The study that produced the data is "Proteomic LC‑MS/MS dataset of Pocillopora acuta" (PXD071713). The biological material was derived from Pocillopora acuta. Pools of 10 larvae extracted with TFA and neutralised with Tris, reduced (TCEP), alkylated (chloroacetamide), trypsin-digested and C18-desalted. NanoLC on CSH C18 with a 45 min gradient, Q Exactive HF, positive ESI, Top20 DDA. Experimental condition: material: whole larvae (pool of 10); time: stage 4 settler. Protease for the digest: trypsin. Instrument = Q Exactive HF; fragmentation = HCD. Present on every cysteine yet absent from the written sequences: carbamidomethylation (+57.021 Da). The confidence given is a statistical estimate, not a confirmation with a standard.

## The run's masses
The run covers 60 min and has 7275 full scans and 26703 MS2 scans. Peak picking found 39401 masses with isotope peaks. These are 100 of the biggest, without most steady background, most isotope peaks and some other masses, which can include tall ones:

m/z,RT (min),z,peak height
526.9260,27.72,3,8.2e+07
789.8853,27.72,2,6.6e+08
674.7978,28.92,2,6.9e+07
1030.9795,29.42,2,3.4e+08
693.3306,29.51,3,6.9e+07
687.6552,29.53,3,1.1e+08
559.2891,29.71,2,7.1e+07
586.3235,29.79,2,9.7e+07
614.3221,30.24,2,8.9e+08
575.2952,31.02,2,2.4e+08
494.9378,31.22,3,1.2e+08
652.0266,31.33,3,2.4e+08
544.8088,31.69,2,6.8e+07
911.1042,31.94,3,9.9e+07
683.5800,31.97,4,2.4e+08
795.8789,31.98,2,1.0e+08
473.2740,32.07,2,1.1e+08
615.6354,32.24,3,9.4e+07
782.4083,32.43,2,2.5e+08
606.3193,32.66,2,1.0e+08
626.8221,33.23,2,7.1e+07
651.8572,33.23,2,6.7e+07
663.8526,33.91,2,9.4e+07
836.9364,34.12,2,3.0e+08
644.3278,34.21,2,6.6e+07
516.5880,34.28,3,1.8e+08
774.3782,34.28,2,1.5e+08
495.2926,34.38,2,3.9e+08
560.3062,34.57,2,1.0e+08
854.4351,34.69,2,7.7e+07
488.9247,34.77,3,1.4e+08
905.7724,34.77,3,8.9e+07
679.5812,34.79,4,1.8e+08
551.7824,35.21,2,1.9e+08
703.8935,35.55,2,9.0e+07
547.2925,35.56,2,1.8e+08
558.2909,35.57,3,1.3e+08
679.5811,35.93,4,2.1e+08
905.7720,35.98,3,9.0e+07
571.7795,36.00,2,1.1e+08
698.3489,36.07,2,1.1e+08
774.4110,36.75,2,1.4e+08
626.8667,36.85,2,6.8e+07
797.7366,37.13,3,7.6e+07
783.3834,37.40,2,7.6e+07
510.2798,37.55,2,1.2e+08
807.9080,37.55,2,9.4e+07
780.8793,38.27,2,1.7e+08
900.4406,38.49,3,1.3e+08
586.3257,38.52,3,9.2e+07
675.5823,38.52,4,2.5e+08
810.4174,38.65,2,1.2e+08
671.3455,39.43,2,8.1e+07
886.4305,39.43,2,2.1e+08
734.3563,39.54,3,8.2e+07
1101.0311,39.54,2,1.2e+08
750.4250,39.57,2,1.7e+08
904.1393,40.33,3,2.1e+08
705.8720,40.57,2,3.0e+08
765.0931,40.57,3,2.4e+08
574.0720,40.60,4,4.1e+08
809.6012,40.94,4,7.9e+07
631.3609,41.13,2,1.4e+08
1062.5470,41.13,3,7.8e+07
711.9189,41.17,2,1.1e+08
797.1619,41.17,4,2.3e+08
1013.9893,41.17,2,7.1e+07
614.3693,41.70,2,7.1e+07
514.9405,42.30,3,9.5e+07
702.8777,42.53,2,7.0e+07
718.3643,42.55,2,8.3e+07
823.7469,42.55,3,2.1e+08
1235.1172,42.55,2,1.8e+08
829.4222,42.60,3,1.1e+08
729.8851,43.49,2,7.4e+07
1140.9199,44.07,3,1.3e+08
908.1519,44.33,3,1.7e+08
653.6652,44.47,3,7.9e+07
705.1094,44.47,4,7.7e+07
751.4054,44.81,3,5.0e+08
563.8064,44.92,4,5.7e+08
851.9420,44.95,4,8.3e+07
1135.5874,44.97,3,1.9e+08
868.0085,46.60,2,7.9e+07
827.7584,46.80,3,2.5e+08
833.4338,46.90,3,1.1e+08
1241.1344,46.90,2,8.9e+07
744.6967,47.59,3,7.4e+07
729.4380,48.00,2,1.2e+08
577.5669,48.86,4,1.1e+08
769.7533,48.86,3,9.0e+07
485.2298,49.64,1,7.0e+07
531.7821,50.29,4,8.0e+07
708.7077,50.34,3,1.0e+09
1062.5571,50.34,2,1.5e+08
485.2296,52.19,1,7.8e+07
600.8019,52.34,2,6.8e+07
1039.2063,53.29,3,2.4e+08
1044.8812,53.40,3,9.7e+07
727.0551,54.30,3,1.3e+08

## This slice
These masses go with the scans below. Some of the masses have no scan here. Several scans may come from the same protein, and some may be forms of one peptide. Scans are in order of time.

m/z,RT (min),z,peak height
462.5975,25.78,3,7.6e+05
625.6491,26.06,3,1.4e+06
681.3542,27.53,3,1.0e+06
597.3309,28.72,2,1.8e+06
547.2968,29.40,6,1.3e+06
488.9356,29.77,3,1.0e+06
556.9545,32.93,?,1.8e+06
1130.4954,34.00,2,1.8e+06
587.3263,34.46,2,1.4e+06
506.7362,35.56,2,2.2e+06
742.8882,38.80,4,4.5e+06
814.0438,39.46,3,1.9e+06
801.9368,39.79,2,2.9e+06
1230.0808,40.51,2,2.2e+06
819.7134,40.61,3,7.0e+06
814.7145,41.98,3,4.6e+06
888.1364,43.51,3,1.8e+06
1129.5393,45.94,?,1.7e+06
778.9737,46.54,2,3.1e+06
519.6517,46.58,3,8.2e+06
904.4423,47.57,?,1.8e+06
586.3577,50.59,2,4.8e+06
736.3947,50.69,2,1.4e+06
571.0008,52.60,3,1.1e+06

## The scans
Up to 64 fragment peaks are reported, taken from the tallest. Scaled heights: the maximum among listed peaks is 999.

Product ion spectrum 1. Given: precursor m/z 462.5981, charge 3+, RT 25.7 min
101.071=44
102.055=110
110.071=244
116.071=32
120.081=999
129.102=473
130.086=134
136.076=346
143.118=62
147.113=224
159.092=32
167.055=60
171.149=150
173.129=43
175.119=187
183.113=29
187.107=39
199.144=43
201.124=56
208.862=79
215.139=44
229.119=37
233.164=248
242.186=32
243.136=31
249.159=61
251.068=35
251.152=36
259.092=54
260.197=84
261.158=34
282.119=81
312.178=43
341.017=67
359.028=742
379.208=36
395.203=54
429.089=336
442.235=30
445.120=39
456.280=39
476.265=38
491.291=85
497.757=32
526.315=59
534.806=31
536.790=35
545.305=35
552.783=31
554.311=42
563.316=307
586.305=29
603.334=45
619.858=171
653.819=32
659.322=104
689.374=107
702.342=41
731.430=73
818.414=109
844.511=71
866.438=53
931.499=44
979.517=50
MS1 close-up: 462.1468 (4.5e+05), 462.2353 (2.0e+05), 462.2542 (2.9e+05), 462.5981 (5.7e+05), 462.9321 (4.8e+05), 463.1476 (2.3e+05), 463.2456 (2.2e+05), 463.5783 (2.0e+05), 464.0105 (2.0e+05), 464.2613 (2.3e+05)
Candidates, best first:
#1 FLPPLDDNTLLK: weak
Matched peaks:
y1+: 147.113
y2+: 260.197
y7+: 818.414
y8+: 931.499
y10++: 563.316
y11++: 619.858
b2+: 261.158
y1-H2O+: 129.102
y1-NH3+: 130.086
y2-H2O+: 242.186
y10-H2O++: 554.311
a2+: 233.164
imm F: 120.081

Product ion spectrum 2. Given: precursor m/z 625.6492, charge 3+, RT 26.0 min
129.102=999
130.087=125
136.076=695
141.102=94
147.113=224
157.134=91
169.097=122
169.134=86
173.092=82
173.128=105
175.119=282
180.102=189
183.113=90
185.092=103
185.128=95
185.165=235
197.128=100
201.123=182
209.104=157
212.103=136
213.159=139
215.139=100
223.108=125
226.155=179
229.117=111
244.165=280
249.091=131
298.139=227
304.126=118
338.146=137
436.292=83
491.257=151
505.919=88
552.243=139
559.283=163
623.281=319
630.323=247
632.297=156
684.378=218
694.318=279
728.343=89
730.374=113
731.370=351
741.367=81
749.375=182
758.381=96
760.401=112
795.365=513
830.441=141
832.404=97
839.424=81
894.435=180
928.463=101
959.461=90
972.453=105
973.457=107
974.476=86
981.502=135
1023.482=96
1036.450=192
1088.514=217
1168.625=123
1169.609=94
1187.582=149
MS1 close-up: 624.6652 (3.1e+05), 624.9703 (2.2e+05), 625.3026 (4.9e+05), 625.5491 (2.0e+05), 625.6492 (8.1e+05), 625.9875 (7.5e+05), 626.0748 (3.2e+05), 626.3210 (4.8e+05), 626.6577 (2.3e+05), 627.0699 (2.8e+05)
Candidates, best first:
#1 TM[Oxidation]KPPIPAEVTAATM[Oxidation]ER: very strong
Matched peaks:
y1+: 175.119
y4+: 552.243
y5+: 623.281
y6+: 694.318
y7+: 795.365
y8+: 894.435
y9+: 1023.482
b2+: 249.091
b6+: 684.378
b9+: 981.502
b9++: 491.257
y5-CH4SO+: 559.283
y6-CH4SO+: 630.323
y7-CH4SO+: 731.370
y8-CH4SO+: 830.441
y14-NH3++: 741.367
b2-CH4SO+: 185.092
PAE internal: 298.139
KPPI internal: 436.292

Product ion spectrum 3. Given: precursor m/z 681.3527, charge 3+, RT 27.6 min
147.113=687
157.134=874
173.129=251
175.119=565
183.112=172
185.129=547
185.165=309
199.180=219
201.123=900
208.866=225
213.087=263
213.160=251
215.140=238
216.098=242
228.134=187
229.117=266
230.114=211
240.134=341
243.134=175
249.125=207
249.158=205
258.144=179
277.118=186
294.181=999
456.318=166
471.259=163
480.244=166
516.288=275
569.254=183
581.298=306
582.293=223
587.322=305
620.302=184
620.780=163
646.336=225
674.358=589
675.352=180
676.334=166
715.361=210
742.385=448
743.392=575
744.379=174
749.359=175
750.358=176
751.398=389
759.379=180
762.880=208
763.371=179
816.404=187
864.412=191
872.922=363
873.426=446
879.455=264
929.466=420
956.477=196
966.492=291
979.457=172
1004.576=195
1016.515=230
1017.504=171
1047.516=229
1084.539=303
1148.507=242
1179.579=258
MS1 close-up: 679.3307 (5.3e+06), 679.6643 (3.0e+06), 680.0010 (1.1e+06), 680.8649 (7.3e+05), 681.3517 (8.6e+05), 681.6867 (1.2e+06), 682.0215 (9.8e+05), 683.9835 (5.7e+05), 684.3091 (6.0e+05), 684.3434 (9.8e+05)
Candidates, best first:
#1 ALLNNSHLYHQAVTADFK: very strong
Matched peaks:
y1+: 147.113
y2+: 294.181
y4+: 480.244
y5+: 581.298
y7+: 751.398
y8+: 879.455
y9+: 1016.515
y10+: 1179.579
y12++: 715.361
y15++: 872.922
y16++: 929.466
b2+: 185.129
b11++: 646.336
y15-NH3++: 864.412
a2+: 157.134
parent-H2O+++: 675.352
y15++ isotope: 873.426

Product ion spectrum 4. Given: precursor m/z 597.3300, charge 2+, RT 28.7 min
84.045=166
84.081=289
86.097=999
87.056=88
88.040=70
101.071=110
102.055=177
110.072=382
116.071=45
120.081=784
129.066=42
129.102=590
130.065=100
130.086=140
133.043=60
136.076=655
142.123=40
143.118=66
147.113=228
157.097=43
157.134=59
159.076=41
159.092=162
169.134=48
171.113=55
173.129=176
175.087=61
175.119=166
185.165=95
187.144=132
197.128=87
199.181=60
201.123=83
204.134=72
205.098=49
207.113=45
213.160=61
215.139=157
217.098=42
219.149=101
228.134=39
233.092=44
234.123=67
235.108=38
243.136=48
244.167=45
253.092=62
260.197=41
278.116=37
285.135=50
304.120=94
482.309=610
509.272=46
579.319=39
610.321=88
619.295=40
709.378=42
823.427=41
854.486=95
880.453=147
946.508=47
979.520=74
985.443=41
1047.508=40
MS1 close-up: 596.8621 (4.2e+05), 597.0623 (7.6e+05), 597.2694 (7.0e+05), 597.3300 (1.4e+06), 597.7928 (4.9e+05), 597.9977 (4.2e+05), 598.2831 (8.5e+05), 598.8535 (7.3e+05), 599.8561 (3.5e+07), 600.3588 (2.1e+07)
Candidates, best first:
#1 LTVGNVTFQSK: very strong
Matched peaks:
y1+: 147.113
y4+: 509.272
y5+: 610.321
y7+: 823.427
y8+: 880.453
y9+: 979.520
b2+: 215.139
y1-H2O+: 129.102
y1-NH3+: 130.086
b2-H2O+: 197.128
a2+: 187.144
imm Q-NH3: 84.045
imm K-NH3: 84.081
imm L/I: 86.097
imm N: 87.056
imm Q: 101.071
imm F: 120.081

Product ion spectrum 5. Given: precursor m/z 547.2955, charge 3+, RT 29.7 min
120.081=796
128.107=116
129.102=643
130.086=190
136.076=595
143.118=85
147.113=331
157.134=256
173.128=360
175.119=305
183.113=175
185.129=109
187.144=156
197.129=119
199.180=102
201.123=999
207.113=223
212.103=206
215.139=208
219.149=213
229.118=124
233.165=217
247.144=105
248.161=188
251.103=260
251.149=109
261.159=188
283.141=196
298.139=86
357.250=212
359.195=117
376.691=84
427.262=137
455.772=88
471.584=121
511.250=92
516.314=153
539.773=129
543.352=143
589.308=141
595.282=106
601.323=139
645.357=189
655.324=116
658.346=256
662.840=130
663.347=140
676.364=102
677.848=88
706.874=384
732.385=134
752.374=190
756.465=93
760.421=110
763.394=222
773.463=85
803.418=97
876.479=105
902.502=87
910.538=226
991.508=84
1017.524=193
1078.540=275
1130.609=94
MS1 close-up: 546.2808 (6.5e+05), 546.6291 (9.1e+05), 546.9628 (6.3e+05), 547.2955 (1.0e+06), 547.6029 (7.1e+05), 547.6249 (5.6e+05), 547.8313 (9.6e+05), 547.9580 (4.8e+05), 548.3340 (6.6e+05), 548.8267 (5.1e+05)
Candidates, best first:
#1 VQNPALFGSYM[Oxidation]IRK: weak
Matched peaks:
y1+: 147.113
y8+: 1017.524
y9+: 1130.609
y10++: 601.323
y12++: 706.874
y12+++: 471.584
y1-H2O+: 129.102
y1-NH3+: 130.086
NPA internal: 283.141
imm F: 120.081
imm Y: 136.076

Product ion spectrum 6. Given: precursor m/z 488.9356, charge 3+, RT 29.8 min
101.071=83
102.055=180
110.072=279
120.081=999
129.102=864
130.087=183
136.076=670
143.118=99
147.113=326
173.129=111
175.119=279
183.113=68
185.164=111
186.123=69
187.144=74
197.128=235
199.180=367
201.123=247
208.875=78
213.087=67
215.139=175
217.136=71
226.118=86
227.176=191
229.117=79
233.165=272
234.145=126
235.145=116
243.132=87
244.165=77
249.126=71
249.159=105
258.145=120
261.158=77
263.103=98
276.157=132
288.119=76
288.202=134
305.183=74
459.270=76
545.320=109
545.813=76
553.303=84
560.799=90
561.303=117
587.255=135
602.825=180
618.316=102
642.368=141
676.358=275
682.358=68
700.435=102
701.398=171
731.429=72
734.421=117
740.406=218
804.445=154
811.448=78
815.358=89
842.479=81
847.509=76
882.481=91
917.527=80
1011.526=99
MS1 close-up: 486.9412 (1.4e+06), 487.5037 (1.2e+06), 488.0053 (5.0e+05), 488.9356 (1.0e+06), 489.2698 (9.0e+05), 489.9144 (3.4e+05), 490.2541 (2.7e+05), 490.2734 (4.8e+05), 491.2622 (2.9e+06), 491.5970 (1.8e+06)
Candidates, best first:
#1 LFDTALKEEIASK: very strong
Matched peaks:
y1+: 147.113
y2+: 234.145
y3+: 305.183
y6+: 676.358
y7+: 804.445
y8+: 917.527
y8++: 459.270
y10++: 545.320
y11++: 602.825
b2+: 261.158
y1-H2O+: 129.102
y1-NH3+: 130.087
y4-NH3++: 201.123
a2+: 233.165
DTA internal: 288.119
imm E: 102.055
imm F: 120.081

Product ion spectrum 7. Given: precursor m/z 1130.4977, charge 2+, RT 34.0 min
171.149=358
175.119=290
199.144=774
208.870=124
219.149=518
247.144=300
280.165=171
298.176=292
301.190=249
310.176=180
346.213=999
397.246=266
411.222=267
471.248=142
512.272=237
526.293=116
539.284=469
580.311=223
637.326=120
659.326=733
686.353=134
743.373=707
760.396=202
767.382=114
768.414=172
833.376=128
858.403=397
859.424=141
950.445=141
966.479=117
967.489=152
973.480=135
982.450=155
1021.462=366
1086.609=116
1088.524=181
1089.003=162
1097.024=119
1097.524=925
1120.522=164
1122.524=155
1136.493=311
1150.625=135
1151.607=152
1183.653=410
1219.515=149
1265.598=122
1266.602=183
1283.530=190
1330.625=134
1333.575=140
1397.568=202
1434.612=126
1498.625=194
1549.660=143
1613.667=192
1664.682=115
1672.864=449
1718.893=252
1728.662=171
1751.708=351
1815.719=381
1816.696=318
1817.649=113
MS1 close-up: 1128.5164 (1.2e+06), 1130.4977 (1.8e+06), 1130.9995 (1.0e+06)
Candidates, best first:
#1 VVFVSDDTNM[Oxidation]DYDGFGATYK: strong
Matched peaks:
y2+: 310.176
y3+: 411.222
y5+: 539.284
y6+: 686.353
y7+: 743.373
y8+: 858.403
y9+: 1021.462
y10+: 1136.493
y11+: 1283.530
y12+: 1397.568
y13+: 1498.625
y15+: 1728.662
y16+: 1815.719
b2+: 199.144
b3+: 346.213
y12-CH4SO+: 1333.575
y13-CH4SO+: 1434.612
y15-CH4SO+: 1664.682
y16-CH4SO+: 1751.708
a2+: 171.149

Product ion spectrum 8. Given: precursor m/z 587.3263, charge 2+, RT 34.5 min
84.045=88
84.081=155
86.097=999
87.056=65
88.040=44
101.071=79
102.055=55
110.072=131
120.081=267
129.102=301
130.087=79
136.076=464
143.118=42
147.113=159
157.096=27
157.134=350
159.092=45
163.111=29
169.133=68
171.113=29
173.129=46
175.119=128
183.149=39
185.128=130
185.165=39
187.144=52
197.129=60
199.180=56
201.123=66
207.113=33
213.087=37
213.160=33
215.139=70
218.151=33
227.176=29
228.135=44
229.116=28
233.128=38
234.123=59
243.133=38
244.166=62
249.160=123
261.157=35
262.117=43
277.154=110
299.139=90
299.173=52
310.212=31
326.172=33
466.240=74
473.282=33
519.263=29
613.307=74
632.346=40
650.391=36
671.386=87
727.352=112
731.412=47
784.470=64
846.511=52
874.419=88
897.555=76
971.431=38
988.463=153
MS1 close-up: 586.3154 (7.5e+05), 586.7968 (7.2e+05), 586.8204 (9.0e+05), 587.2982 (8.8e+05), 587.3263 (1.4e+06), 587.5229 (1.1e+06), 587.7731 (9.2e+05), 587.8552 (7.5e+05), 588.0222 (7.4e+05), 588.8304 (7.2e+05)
Candidates, best first:
#1 ETLVVLGSMPK: strong
Matched peaks:
y1+: 147.113
y2+: 244.166
y5+: 519.263
y6+: 632.346
y7+: 731.412
y1-H2O+: 129.102
y1-NH3+: 130.087
b2-H2O+: 213.087
b3-H2O+: 326.172
a1+: 102.055
imm E-H2O: 84.045
imm K-NH3: 84.081
imm L/I: 86.097

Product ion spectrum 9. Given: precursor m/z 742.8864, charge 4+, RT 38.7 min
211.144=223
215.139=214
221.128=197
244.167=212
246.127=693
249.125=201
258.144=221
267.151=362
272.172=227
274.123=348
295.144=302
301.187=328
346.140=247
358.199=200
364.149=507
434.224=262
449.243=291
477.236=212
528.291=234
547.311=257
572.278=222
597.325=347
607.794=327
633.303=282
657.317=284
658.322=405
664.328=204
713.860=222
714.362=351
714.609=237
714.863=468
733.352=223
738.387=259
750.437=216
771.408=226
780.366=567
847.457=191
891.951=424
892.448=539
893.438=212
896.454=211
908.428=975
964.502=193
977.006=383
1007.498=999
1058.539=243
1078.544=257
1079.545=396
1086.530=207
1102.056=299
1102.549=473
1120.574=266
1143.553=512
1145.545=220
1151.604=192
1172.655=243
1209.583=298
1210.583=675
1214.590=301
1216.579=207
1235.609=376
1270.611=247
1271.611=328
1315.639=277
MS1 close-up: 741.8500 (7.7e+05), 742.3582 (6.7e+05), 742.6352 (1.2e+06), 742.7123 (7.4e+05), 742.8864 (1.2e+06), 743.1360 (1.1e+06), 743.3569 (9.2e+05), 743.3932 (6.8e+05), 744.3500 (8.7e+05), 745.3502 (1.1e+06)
Candidates, best first: unidentified

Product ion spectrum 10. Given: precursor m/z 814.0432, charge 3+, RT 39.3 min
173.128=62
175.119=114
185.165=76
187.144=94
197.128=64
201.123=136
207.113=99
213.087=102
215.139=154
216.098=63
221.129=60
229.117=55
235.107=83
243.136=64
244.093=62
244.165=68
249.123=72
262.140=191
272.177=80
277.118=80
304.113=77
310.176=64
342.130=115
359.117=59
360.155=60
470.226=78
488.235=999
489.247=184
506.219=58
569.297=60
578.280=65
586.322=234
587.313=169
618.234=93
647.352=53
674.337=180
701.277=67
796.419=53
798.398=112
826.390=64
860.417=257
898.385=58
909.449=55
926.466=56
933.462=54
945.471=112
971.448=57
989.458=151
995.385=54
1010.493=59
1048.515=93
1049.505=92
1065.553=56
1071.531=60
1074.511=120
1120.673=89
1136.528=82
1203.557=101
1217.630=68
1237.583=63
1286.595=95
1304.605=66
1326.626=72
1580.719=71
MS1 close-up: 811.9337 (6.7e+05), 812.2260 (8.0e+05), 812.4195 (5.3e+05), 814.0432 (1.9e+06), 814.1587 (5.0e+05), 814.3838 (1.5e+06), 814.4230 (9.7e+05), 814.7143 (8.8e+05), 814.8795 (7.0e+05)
Candidates, best first:
#1 KNTLEPDFEETFEWSVPEDK: very strong
Matched peaks:
y2+: 262.140
y4+: 488.235
y6+: 674.337
y7+: 860.417
y8+: 989.458
y9+: 1136.528
y10+: 1237.583
b5+: 586.322
b7+: 798.398
b8+: 945.471
b9+: 1074.511
b10+: 1203.557
b11+: 1304.605
b13+: 1580.719
y4-H2O+: 470.226
y8-H2O+: 971.448
b5-NH3+: 569.297
b11-H2O+: 1286.595
TL-CO internal: 187.144
VP internal: 197.128
PD internal: 213.087
TL internal: 215.139
NT internal: 216.098
TF-CO internal: 221.129
LE internal: 243.136
TF internal: 249.123
FE internal: 277.118
EPD internal: 342.130
PDF internal: 360.155

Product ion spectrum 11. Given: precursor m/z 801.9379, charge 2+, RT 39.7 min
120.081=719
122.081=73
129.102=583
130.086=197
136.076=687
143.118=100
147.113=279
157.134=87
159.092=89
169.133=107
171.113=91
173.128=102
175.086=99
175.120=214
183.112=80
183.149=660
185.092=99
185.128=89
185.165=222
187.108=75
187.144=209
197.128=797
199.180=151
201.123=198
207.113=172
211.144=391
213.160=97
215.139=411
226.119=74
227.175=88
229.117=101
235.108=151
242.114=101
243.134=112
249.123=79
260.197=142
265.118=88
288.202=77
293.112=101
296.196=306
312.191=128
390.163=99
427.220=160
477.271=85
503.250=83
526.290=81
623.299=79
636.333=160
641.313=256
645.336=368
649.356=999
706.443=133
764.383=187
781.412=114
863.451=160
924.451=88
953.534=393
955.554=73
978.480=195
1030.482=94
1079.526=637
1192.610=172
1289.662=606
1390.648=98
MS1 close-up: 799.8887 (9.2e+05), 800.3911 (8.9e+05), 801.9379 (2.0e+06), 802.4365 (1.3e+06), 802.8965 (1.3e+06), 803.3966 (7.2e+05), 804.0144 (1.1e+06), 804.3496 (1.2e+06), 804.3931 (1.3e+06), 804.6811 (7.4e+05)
Candidates, best first:
#1 ITVPLTDVDPYELK: very strong
Matched peaks:
y1+: 147.113
y2+: 260.197
y5+: 649.356
y6+: 764.383
y7+: 863.451
y8+: 978.480
y9+: 1079.526
y10+: 1192.610
y11+: 1289.662
y11++: 645.336
b2+: 215.139
y1-H2O+: 129.102
y1-NH3+: 130.086
y11-H2O++: 636.333
b2-H2O+: 197.128
b3-H2O+: 296.196
a2+: 187.144
TV-CO internal: 173.128
TV-H2O internal: 183.112
PL-CO internal: 183.149
TV internal: 201.123
PL internal: 211.144
EL internal: 243.134
YE-CO internal: 265.118
YE internal: 293.112
PLT internal: 312.191
PYE internal: 390.163
PLTD internal: 427.220
PYEL internal: 503.250
PLTDV internal: 526.290
PLTDVD internal: 641.313
imm Y: 136.076

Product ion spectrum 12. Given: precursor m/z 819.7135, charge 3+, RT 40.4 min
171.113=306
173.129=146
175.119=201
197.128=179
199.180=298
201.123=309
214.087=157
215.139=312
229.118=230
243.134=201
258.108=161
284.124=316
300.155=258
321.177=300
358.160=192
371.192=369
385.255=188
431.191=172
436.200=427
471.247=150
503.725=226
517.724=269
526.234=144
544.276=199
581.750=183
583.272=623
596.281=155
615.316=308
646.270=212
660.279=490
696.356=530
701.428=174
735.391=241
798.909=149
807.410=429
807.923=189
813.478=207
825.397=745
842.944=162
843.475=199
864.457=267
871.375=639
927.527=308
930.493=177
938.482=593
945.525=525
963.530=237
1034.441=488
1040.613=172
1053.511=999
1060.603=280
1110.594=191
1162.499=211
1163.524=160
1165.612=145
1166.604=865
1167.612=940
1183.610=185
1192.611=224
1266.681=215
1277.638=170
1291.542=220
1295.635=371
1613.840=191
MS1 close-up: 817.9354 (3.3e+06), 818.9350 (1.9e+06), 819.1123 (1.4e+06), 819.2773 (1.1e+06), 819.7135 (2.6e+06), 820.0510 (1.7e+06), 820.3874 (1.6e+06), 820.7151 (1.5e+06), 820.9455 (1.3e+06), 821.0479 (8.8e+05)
Candidates, best first:
#1 FM[Oxidation]IHDPNYQELDIEIFDSSK: very strong
Matched peaks:
y3+: 321.177
y4+: 436.200
y5+: 583.272
y6+: 696.356
y7+: 825.397
y8+: 938.482
y9+: 1053.511
y10+: 1166.604
y11+: 1295.635
b5+: 660.279
b7+: 871.375
b8+: 1034.441
b8++: 517.724
b9+: 1162.499
b9++: 581.750
b10+: 1291.542
b10++: 646.270
y11-H2O+: 1277.638
b5-CH4SO+: 596.281
LD-CO internal: 201.123
EL-CO internal: 215.139
LD internal: 229.118
EL internal: 243.134
QE internal: 258.108
ELD internal: 358.160
QEL internal: 371.192
ELDI internal: 471.247
y10+ isotope: 1167.612

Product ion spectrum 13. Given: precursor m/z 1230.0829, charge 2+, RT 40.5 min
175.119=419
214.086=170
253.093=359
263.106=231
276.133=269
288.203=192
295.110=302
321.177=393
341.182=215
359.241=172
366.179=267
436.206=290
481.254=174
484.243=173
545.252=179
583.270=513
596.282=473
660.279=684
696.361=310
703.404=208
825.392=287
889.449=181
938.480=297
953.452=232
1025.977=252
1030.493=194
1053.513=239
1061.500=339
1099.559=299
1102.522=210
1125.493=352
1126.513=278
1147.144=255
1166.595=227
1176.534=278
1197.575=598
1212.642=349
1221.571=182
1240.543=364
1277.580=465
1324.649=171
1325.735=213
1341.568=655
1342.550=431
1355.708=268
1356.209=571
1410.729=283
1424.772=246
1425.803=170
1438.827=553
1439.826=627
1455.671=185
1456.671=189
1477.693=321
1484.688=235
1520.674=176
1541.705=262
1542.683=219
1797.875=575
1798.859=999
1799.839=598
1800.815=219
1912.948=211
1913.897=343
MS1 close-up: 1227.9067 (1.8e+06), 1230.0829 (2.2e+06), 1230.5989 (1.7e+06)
Candidates, best first:
#1 FM[Oxidation]IHDPNYQELDIEIFDSSK selected as M+2: moderate
#2 FM[Oxidation]IHDPN[Deamidated]YQELDIEIFDSSK selected as M+1: very weak
#3 FM[Oxidation]IHDPNYQ[Deamidated]ELDIEIFDSSK selected as M+1: very weak
The 1 Da shift has two readings: isotope or deamidation.
Matched peaks (first sequence):
y3+: 321.177
y4+: 436.206
y5+: 583.270
y6+: 696.361
y7+: 825.392
y8+: 938.480
y9+: 1053.513
y10+: 1166.595
y15+: 1797.875
b2+: 295.110
b4+: 545.252
b5+: 660.279
b4-CH4SO+: 481.254
b5-CH4SO+: 596.282
IHD internal: 366.179

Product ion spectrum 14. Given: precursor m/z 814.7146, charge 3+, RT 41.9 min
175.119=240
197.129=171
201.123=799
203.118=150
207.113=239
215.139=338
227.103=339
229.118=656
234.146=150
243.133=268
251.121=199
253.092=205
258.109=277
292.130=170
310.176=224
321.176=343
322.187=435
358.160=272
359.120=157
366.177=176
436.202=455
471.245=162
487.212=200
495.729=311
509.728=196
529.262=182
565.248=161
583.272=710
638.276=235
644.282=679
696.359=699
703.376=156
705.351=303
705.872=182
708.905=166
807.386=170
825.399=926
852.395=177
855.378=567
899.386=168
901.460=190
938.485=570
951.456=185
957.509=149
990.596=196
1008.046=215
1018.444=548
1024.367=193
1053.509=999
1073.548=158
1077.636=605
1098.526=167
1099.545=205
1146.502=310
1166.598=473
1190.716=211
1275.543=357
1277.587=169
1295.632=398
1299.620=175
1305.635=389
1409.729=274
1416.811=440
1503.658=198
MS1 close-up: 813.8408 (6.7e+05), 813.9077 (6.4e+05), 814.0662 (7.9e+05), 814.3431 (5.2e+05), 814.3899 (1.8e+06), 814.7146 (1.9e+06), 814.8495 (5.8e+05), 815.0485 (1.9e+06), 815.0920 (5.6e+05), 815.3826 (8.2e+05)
Candidates, best first:
#1 FMIHDPNYQELDIEIFDSSK selected as M+1: very strong
Matched peaks:
y2+: 234.146
y3+: 321.176
y4+: 436.202
y5+: 583.272
y6+: 696.359
y7+: 825.399
y8+: 938.485
y9+: 1053.509
y10+: 1166.598
y11+: 1295.632
b4+: 529.262
b5+: 644.282
b7+: 855.378
b8+: 1018.444
b8++: 509.728
b9+: 1146.502
b10+: 1275.543
b10++: 638.276
b12+: 1503.658
y7-H2O+: 807.386
b9-NH3++: 565.248
a2+: 251.121
LD-CO internal: 201.123
EL-CO internal: 215.139
LD internal: 229.118
EL internal: 243.133
HD internal: 253.092
QE internal: 258.109
YQ internal: 292.130
ELD internal: 358.160
IHD internal: 366.177
ELDI internal: 471.245

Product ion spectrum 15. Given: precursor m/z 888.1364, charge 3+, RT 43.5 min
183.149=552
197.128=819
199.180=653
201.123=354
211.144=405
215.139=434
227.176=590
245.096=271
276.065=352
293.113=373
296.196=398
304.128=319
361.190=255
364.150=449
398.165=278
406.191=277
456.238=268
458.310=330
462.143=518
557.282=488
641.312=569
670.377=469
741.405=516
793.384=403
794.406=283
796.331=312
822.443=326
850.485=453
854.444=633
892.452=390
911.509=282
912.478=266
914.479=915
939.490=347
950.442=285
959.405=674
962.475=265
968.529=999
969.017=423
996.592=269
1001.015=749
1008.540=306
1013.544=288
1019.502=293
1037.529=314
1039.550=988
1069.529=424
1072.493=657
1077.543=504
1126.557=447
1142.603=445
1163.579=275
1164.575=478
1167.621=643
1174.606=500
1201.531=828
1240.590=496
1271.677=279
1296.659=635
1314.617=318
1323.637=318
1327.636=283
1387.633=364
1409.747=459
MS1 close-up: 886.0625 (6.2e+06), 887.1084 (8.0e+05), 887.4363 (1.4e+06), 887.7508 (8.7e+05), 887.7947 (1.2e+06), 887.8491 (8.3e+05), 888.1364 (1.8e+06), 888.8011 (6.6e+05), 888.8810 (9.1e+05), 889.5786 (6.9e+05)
Candidates, best first:
#1 ITVPLTDVDPYELKYPM[Oxidation]PDGLLR selected as M+1: strong
Matched peaks:
y4+: 458.310
y8+: 914.479
y9+: 1077.543
y14++: 854.444
y18++: 1069.529
y20++: 1174.606
b2+: 215.139
y8-CH4SO+: 850.485
y9-CH4SO+: 1013.544
y14-CH4SO++: 822.443
y18-CH4SO++: 1037.529
y20-CH4SO++: 1142.603
b2-H2O+: 197.128
b3-H2O+: 296.196

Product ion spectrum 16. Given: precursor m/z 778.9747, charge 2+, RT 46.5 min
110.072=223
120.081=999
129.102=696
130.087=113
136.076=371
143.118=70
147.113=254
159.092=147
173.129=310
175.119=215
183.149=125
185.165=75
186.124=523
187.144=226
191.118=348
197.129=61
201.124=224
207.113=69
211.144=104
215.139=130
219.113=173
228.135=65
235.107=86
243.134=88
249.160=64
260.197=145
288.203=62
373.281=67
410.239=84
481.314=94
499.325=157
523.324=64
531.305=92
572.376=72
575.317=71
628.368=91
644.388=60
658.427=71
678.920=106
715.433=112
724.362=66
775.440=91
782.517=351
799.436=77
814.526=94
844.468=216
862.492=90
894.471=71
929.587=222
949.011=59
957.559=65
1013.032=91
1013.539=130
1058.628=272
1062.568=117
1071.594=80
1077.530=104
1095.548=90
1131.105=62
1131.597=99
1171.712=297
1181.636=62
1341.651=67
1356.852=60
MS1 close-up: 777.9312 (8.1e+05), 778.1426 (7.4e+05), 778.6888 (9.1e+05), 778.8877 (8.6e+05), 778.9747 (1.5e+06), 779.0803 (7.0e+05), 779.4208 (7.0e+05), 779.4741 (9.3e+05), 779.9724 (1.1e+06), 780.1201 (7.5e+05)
Candidates, best first:
#1 SIGKLEFPLAQLLK: very strong
Matched peaks:
y1+: 147.113
y2+: 260.197
y3+: 373.281
y5+: 572.376
y7+: 782.517
y8+: 929.587
y9+: 1058.628
y10+: 1171.712
y12++: 678.920
b2+: 201.124
b5+: 499.325
b6+: 628.368
b7+: 775.440
y1-H2O+: 129.102
y1-NH3+: 130.087
b5-H2O+: 481.314
a2+: 173.129
PLAQ internal: 410.239
PLAQL internal: 523.324
imm F: 120.081

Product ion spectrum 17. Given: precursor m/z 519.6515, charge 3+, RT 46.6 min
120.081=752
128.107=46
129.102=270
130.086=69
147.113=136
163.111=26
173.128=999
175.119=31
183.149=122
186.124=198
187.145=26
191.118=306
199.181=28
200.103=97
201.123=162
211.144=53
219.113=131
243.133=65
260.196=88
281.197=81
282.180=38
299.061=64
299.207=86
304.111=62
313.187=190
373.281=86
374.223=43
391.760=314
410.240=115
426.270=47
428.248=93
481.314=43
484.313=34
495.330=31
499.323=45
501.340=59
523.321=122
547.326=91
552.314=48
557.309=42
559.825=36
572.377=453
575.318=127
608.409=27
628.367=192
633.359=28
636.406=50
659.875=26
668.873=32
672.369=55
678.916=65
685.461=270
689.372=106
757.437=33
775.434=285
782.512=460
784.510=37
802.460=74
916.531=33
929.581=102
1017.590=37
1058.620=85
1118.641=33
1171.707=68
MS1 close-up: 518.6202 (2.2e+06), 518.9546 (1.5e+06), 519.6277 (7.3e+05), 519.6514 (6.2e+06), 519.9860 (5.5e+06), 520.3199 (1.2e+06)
The same neutral mass as scan 16, at another charge and at about the same time. The peaks in common include that scan's y2+, y3+, y5+, y7+, y8+, y9+, y10+ and y12++.
Candidates, best first:
#1 SIGKLEFPLAQLLK: very strong
Matched peaks:
y1+: 147.113
y2+: 260.196
y3+: 373.281
y3++: 187.145
y4+: 501.340
y5+: 572.377
y6+: 685.461
y7+: 782.512
y7++: 391.760
y8+: 929.581
y9+: 1058.620
y10+: 1171.707
y12++: 678.916
b2+: 201.123
b5+: 499.323
b6+: 628.367
b7+: 775.434
y1-H2O+: 129.102
y1-NH3+: 130.086
y4-NH3+: 484.313
b5-H2O+: 481.314
a2+: 173.128
PL-CO internal: 183.149
GK internal: 186.124
AQ internal: 200.103
PL internal: 211.144
LE internal: 243.133
PLA internal: 282.180
IGK internal: 299.207
LAQ internal: 313.187
PLAQ internal: 410.240
LAQL internal: 426.270
GKLE internal: 428.248
PLAQL internal: 523.321
PLAQLL internal: 636.406
imm F: 120.081

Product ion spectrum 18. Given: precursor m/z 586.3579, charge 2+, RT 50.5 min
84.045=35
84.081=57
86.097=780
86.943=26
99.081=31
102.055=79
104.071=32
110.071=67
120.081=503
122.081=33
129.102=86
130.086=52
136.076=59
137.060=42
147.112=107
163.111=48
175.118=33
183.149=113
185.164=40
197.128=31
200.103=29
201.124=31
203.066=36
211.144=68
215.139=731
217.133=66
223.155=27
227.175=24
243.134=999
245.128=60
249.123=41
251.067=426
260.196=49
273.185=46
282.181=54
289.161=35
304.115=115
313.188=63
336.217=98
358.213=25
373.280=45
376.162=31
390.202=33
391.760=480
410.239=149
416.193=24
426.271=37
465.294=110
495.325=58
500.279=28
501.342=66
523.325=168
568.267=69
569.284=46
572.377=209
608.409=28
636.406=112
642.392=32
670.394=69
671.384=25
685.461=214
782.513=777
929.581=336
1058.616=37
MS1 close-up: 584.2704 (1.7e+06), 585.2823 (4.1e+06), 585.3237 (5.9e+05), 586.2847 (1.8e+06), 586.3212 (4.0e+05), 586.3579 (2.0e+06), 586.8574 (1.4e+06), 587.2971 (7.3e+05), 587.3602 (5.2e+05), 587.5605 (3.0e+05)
Against scan 17, the neutral mass is about 385.23 Da lighter. The peaks in common include that scan's y3+, y4+, y5+, y6+, y7+, y7++, y8+ and y9+. Shifted by that mass: scan 17's b6+ to 243.134 (b2+ here), b7+ to 390.202 (b3+ here).
Candidates, best first:
#1 LEFPLAQLLK: very strong
Matched peaks:
y1+: 147.112
y2+: 260.196
y3+: 373.280
y4+: 501.342
y5+: 572.377
y6+: 685.461
y7+: 782.513
y7++: 391.760
y8+: 929.581
y8++: 465.294
y9+: 1058.616
b2+: 243.134
b3+: 390.202
y1-H2O+: 129.102
y1-NH3+: 130.086
a2+: 215.139
PL-CO internal: 183.149
AQ internal: 200.103
PL internal: 211.144
FP-CO internal: 217.133
LL internal: 227.175
FP internal: 245.128
PLA internal: 282.181
LAQ internal: 313.188
FPL internal: 358.213
PLAQ internal: 410.239
LAQL internal: 426.271
PLAQL internal: 523.325
PLAQLL internal: 636.406
imm E-H2O: 84.045
imm K-NH3: 84.081
imm L/I: 86.097
imm E: 102.055
imm F: 120.081

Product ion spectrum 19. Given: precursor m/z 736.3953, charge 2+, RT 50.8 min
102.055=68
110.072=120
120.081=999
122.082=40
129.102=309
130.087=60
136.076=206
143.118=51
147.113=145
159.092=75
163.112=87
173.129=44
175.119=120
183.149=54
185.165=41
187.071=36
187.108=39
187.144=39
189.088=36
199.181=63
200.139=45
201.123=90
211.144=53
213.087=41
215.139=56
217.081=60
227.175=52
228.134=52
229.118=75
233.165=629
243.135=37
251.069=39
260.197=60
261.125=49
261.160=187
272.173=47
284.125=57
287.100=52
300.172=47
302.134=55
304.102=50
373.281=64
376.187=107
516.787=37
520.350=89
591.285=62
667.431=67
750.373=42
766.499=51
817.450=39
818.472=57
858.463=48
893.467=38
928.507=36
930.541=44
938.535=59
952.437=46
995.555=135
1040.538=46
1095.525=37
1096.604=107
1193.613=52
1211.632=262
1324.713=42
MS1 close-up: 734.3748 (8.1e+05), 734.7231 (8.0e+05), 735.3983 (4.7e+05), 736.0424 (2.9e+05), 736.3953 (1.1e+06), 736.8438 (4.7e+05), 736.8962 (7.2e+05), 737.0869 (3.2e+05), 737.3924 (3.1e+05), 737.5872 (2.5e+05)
Candidates, best first:
#1 FLDTGGDVFFLLK: very strong
Matched peaks:
y1+: 147.113
y2+: 260.197
y3+: 373.281
y4+: 520.350
y8+: 938.535
y9+: 995.555
y10+: 1096.604
y11+: 1211.632
y12+: 1324.713
b2+: 261.160
b3+: 376.187
b6+: 591.285
b9+: 952.437
y1-H2O+: 129.102
y1-NH3+: 130.087
y11-H2O+: 1193.613
a2+: 233.165
DT-CO internal: 189.088
LL-CO internal: 199.181
LD-CO internal: 201.123
DT internal: 217.081
LL internal: 227.175
LD internal: 229.118
imm F: 120.081

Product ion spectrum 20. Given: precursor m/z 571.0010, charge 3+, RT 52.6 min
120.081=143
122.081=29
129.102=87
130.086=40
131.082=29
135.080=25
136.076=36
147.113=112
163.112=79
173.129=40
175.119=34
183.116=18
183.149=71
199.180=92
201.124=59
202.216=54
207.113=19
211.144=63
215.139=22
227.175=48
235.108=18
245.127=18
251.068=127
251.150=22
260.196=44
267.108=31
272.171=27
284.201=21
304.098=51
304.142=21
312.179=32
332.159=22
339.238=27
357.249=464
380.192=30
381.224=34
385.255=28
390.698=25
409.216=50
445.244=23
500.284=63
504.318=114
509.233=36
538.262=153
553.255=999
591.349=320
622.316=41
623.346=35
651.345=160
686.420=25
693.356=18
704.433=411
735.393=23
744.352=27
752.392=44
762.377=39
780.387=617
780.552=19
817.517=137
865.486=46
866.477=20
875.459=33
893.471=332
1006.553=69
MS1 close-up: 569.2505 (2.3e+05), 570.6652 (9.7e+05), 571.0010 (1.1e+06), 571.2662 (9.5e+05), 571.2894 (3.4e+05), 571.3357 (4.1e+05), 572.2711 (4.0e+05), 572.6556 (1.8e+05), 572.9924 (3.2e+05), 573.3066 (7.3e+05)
Candidates, best first:
#1 SALHELEIILSFPLK selected as M+1: very strong
Matched peaks:
y1+: 147.113
y2+: 260.196
y3+: 357.249
y4+: 504.318
y5+: 591.349
y6+: 704.433
y7+: 817.517
b4+: 409.216
b5+: 538.262
b6+: 651.345
b7+: 780.387
b7++: 390.698
b8+: 893.471
b9+: 1006.553
y1-H2O+: 129.102
y1-NH3+: 130.086
y3-H2O+: 339.238
y6-H2O+: 686.420
b7-H2O+: 762.377
b8-H2O+: 875.459
a2+: 131.082
a4+: 381.224
a6+: 623.346
a7+: 752.392
LS-CO internal: 173.129
PL-CO internal: 183.149
II-CO internal: 199.180
LS internal: 201.124
SF-CO internal: 207.113
PL internal: 211.144
II internal: 227.175
SF internal: 235.108
FP internal: 245.127
LH internal: 251.150
HE internal: 267.108
SFP internal: 332.159
LHE internal: 380.192
LSFP internal: 445.244
HELE internal: 509.233
imm F: 120.081

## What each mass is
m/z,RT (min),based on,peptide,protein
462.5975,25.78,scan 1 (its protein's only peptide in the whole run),FLPPLDDNTLLK (uncertain),"BTB domain-containing protein (A0A3M6UDH9), if the peptide is right (rests on one peptide)"
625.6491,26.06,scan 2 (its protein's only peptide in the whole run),TM[Oxidation]KPPIPAEVTAATM[Oxidation]ER,Uncharacterized protein (A0A3M6UP65) (rests on one peptide)
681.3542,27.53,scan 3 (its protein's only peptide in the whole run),ALLNNSHLYHQAVTADFK,Dihydrolipoyl dehydrogenase (A0A3M6T6I4) (rests on one peptide)
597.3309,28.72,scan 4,LTVGNVTFQSK,Uncharacterized protein (A0AAU9WVK3)
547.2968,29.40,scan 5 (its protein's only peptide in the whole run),VQNPALFGSYM[Oxidation]IRK (uncertain),"Poly [ADP-ribose] polymerase (A0A3M6U446), if the peptide is right (rests on one peptide)"
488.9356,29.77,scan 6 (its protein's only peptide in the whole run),LFDTALKEEIASK,Ras GTPase-activating-like protein IQGAP1 (A0AAU9VSN0) (rests on one peptide)
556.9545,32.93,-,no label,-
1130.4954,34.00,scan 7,VVFVSDDTNM[Oxidation]DYDGFGATYK,CUB domain-containing protein (A0AAU9WTQ1)
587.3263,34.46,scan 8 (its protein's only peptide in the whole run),ETLVVLGSMPK,NADH dehydrogenase [ubiquinone] 1 alpha subcomplex subunit 5 (A0A3M6TSZ6) (rests on one peptide)
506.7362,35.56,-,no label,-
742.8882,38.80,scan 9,no label,-
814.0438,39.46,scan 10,KNTLEPDFEETFEWSVPEDK,Uncharacterized protein (A0AAU9WVK3)
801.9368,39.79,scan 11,ITVPLTDVDPYELK,Uncharacterized protein (A0AAU9WVK3)
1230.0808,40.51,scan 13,FM[Oxidation]IHDPNYQELDIEIFDSSK selected as M+2 (uncertain),Uncharacterized protein (A0AAU9WVK3)
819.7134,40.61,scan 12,FM[Oxidation]IHDPNYQELDIEIFDSSK,Uncharacterized protein (A0AAU9WVK3)
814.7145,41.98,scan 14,FMIHDPNYQELDIEIFDSSK selected as M+1,Uncharacterized protein (A0AAU9WVK3)
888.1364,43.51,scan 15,ITVPLTDVDPYELKYPM[Oxidation]PDGLLR selected as M+1,Uncharacterized protein (A0AAU9WVK3)
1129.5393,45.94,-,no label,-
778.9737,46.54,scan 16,SIGKLEFPLAQLLK,Uncharacterized protein (A0AAU9WVK3)
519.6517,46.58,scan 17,SIGKLEFPLAQLLK,Uncharacterized protein (A0AAU9WVK3)
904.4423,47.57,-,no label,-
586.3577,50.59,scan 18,LEFPLAQLLK,Uncharacterized protein (A0AAU9WVK3)
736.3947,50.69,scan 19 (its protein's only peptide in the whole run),FLDTGGDVFFLLK,Uncharacterized protein (A0A3M6UXJ2) (rests on one peptide)
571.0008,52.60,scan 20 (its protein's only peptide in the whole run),SALHELEIILSFPLK selected as M+1,Acyl-CoA dehydrogenase family member 10 (A0A3M6UIN2) (rests on one peptide)

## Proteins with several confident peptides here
- Scans 4, 10, 11, 12, 13, 14, 15, 16, 17 and 18: 7 peptides of Uncharacterized protein (PMEA_00012855, A0AAU9WVK3, Pocillopora meandrina). These scans cover residues 296-318, 488-498, 514-533, 536-549 and 690-709 of its 764 residues.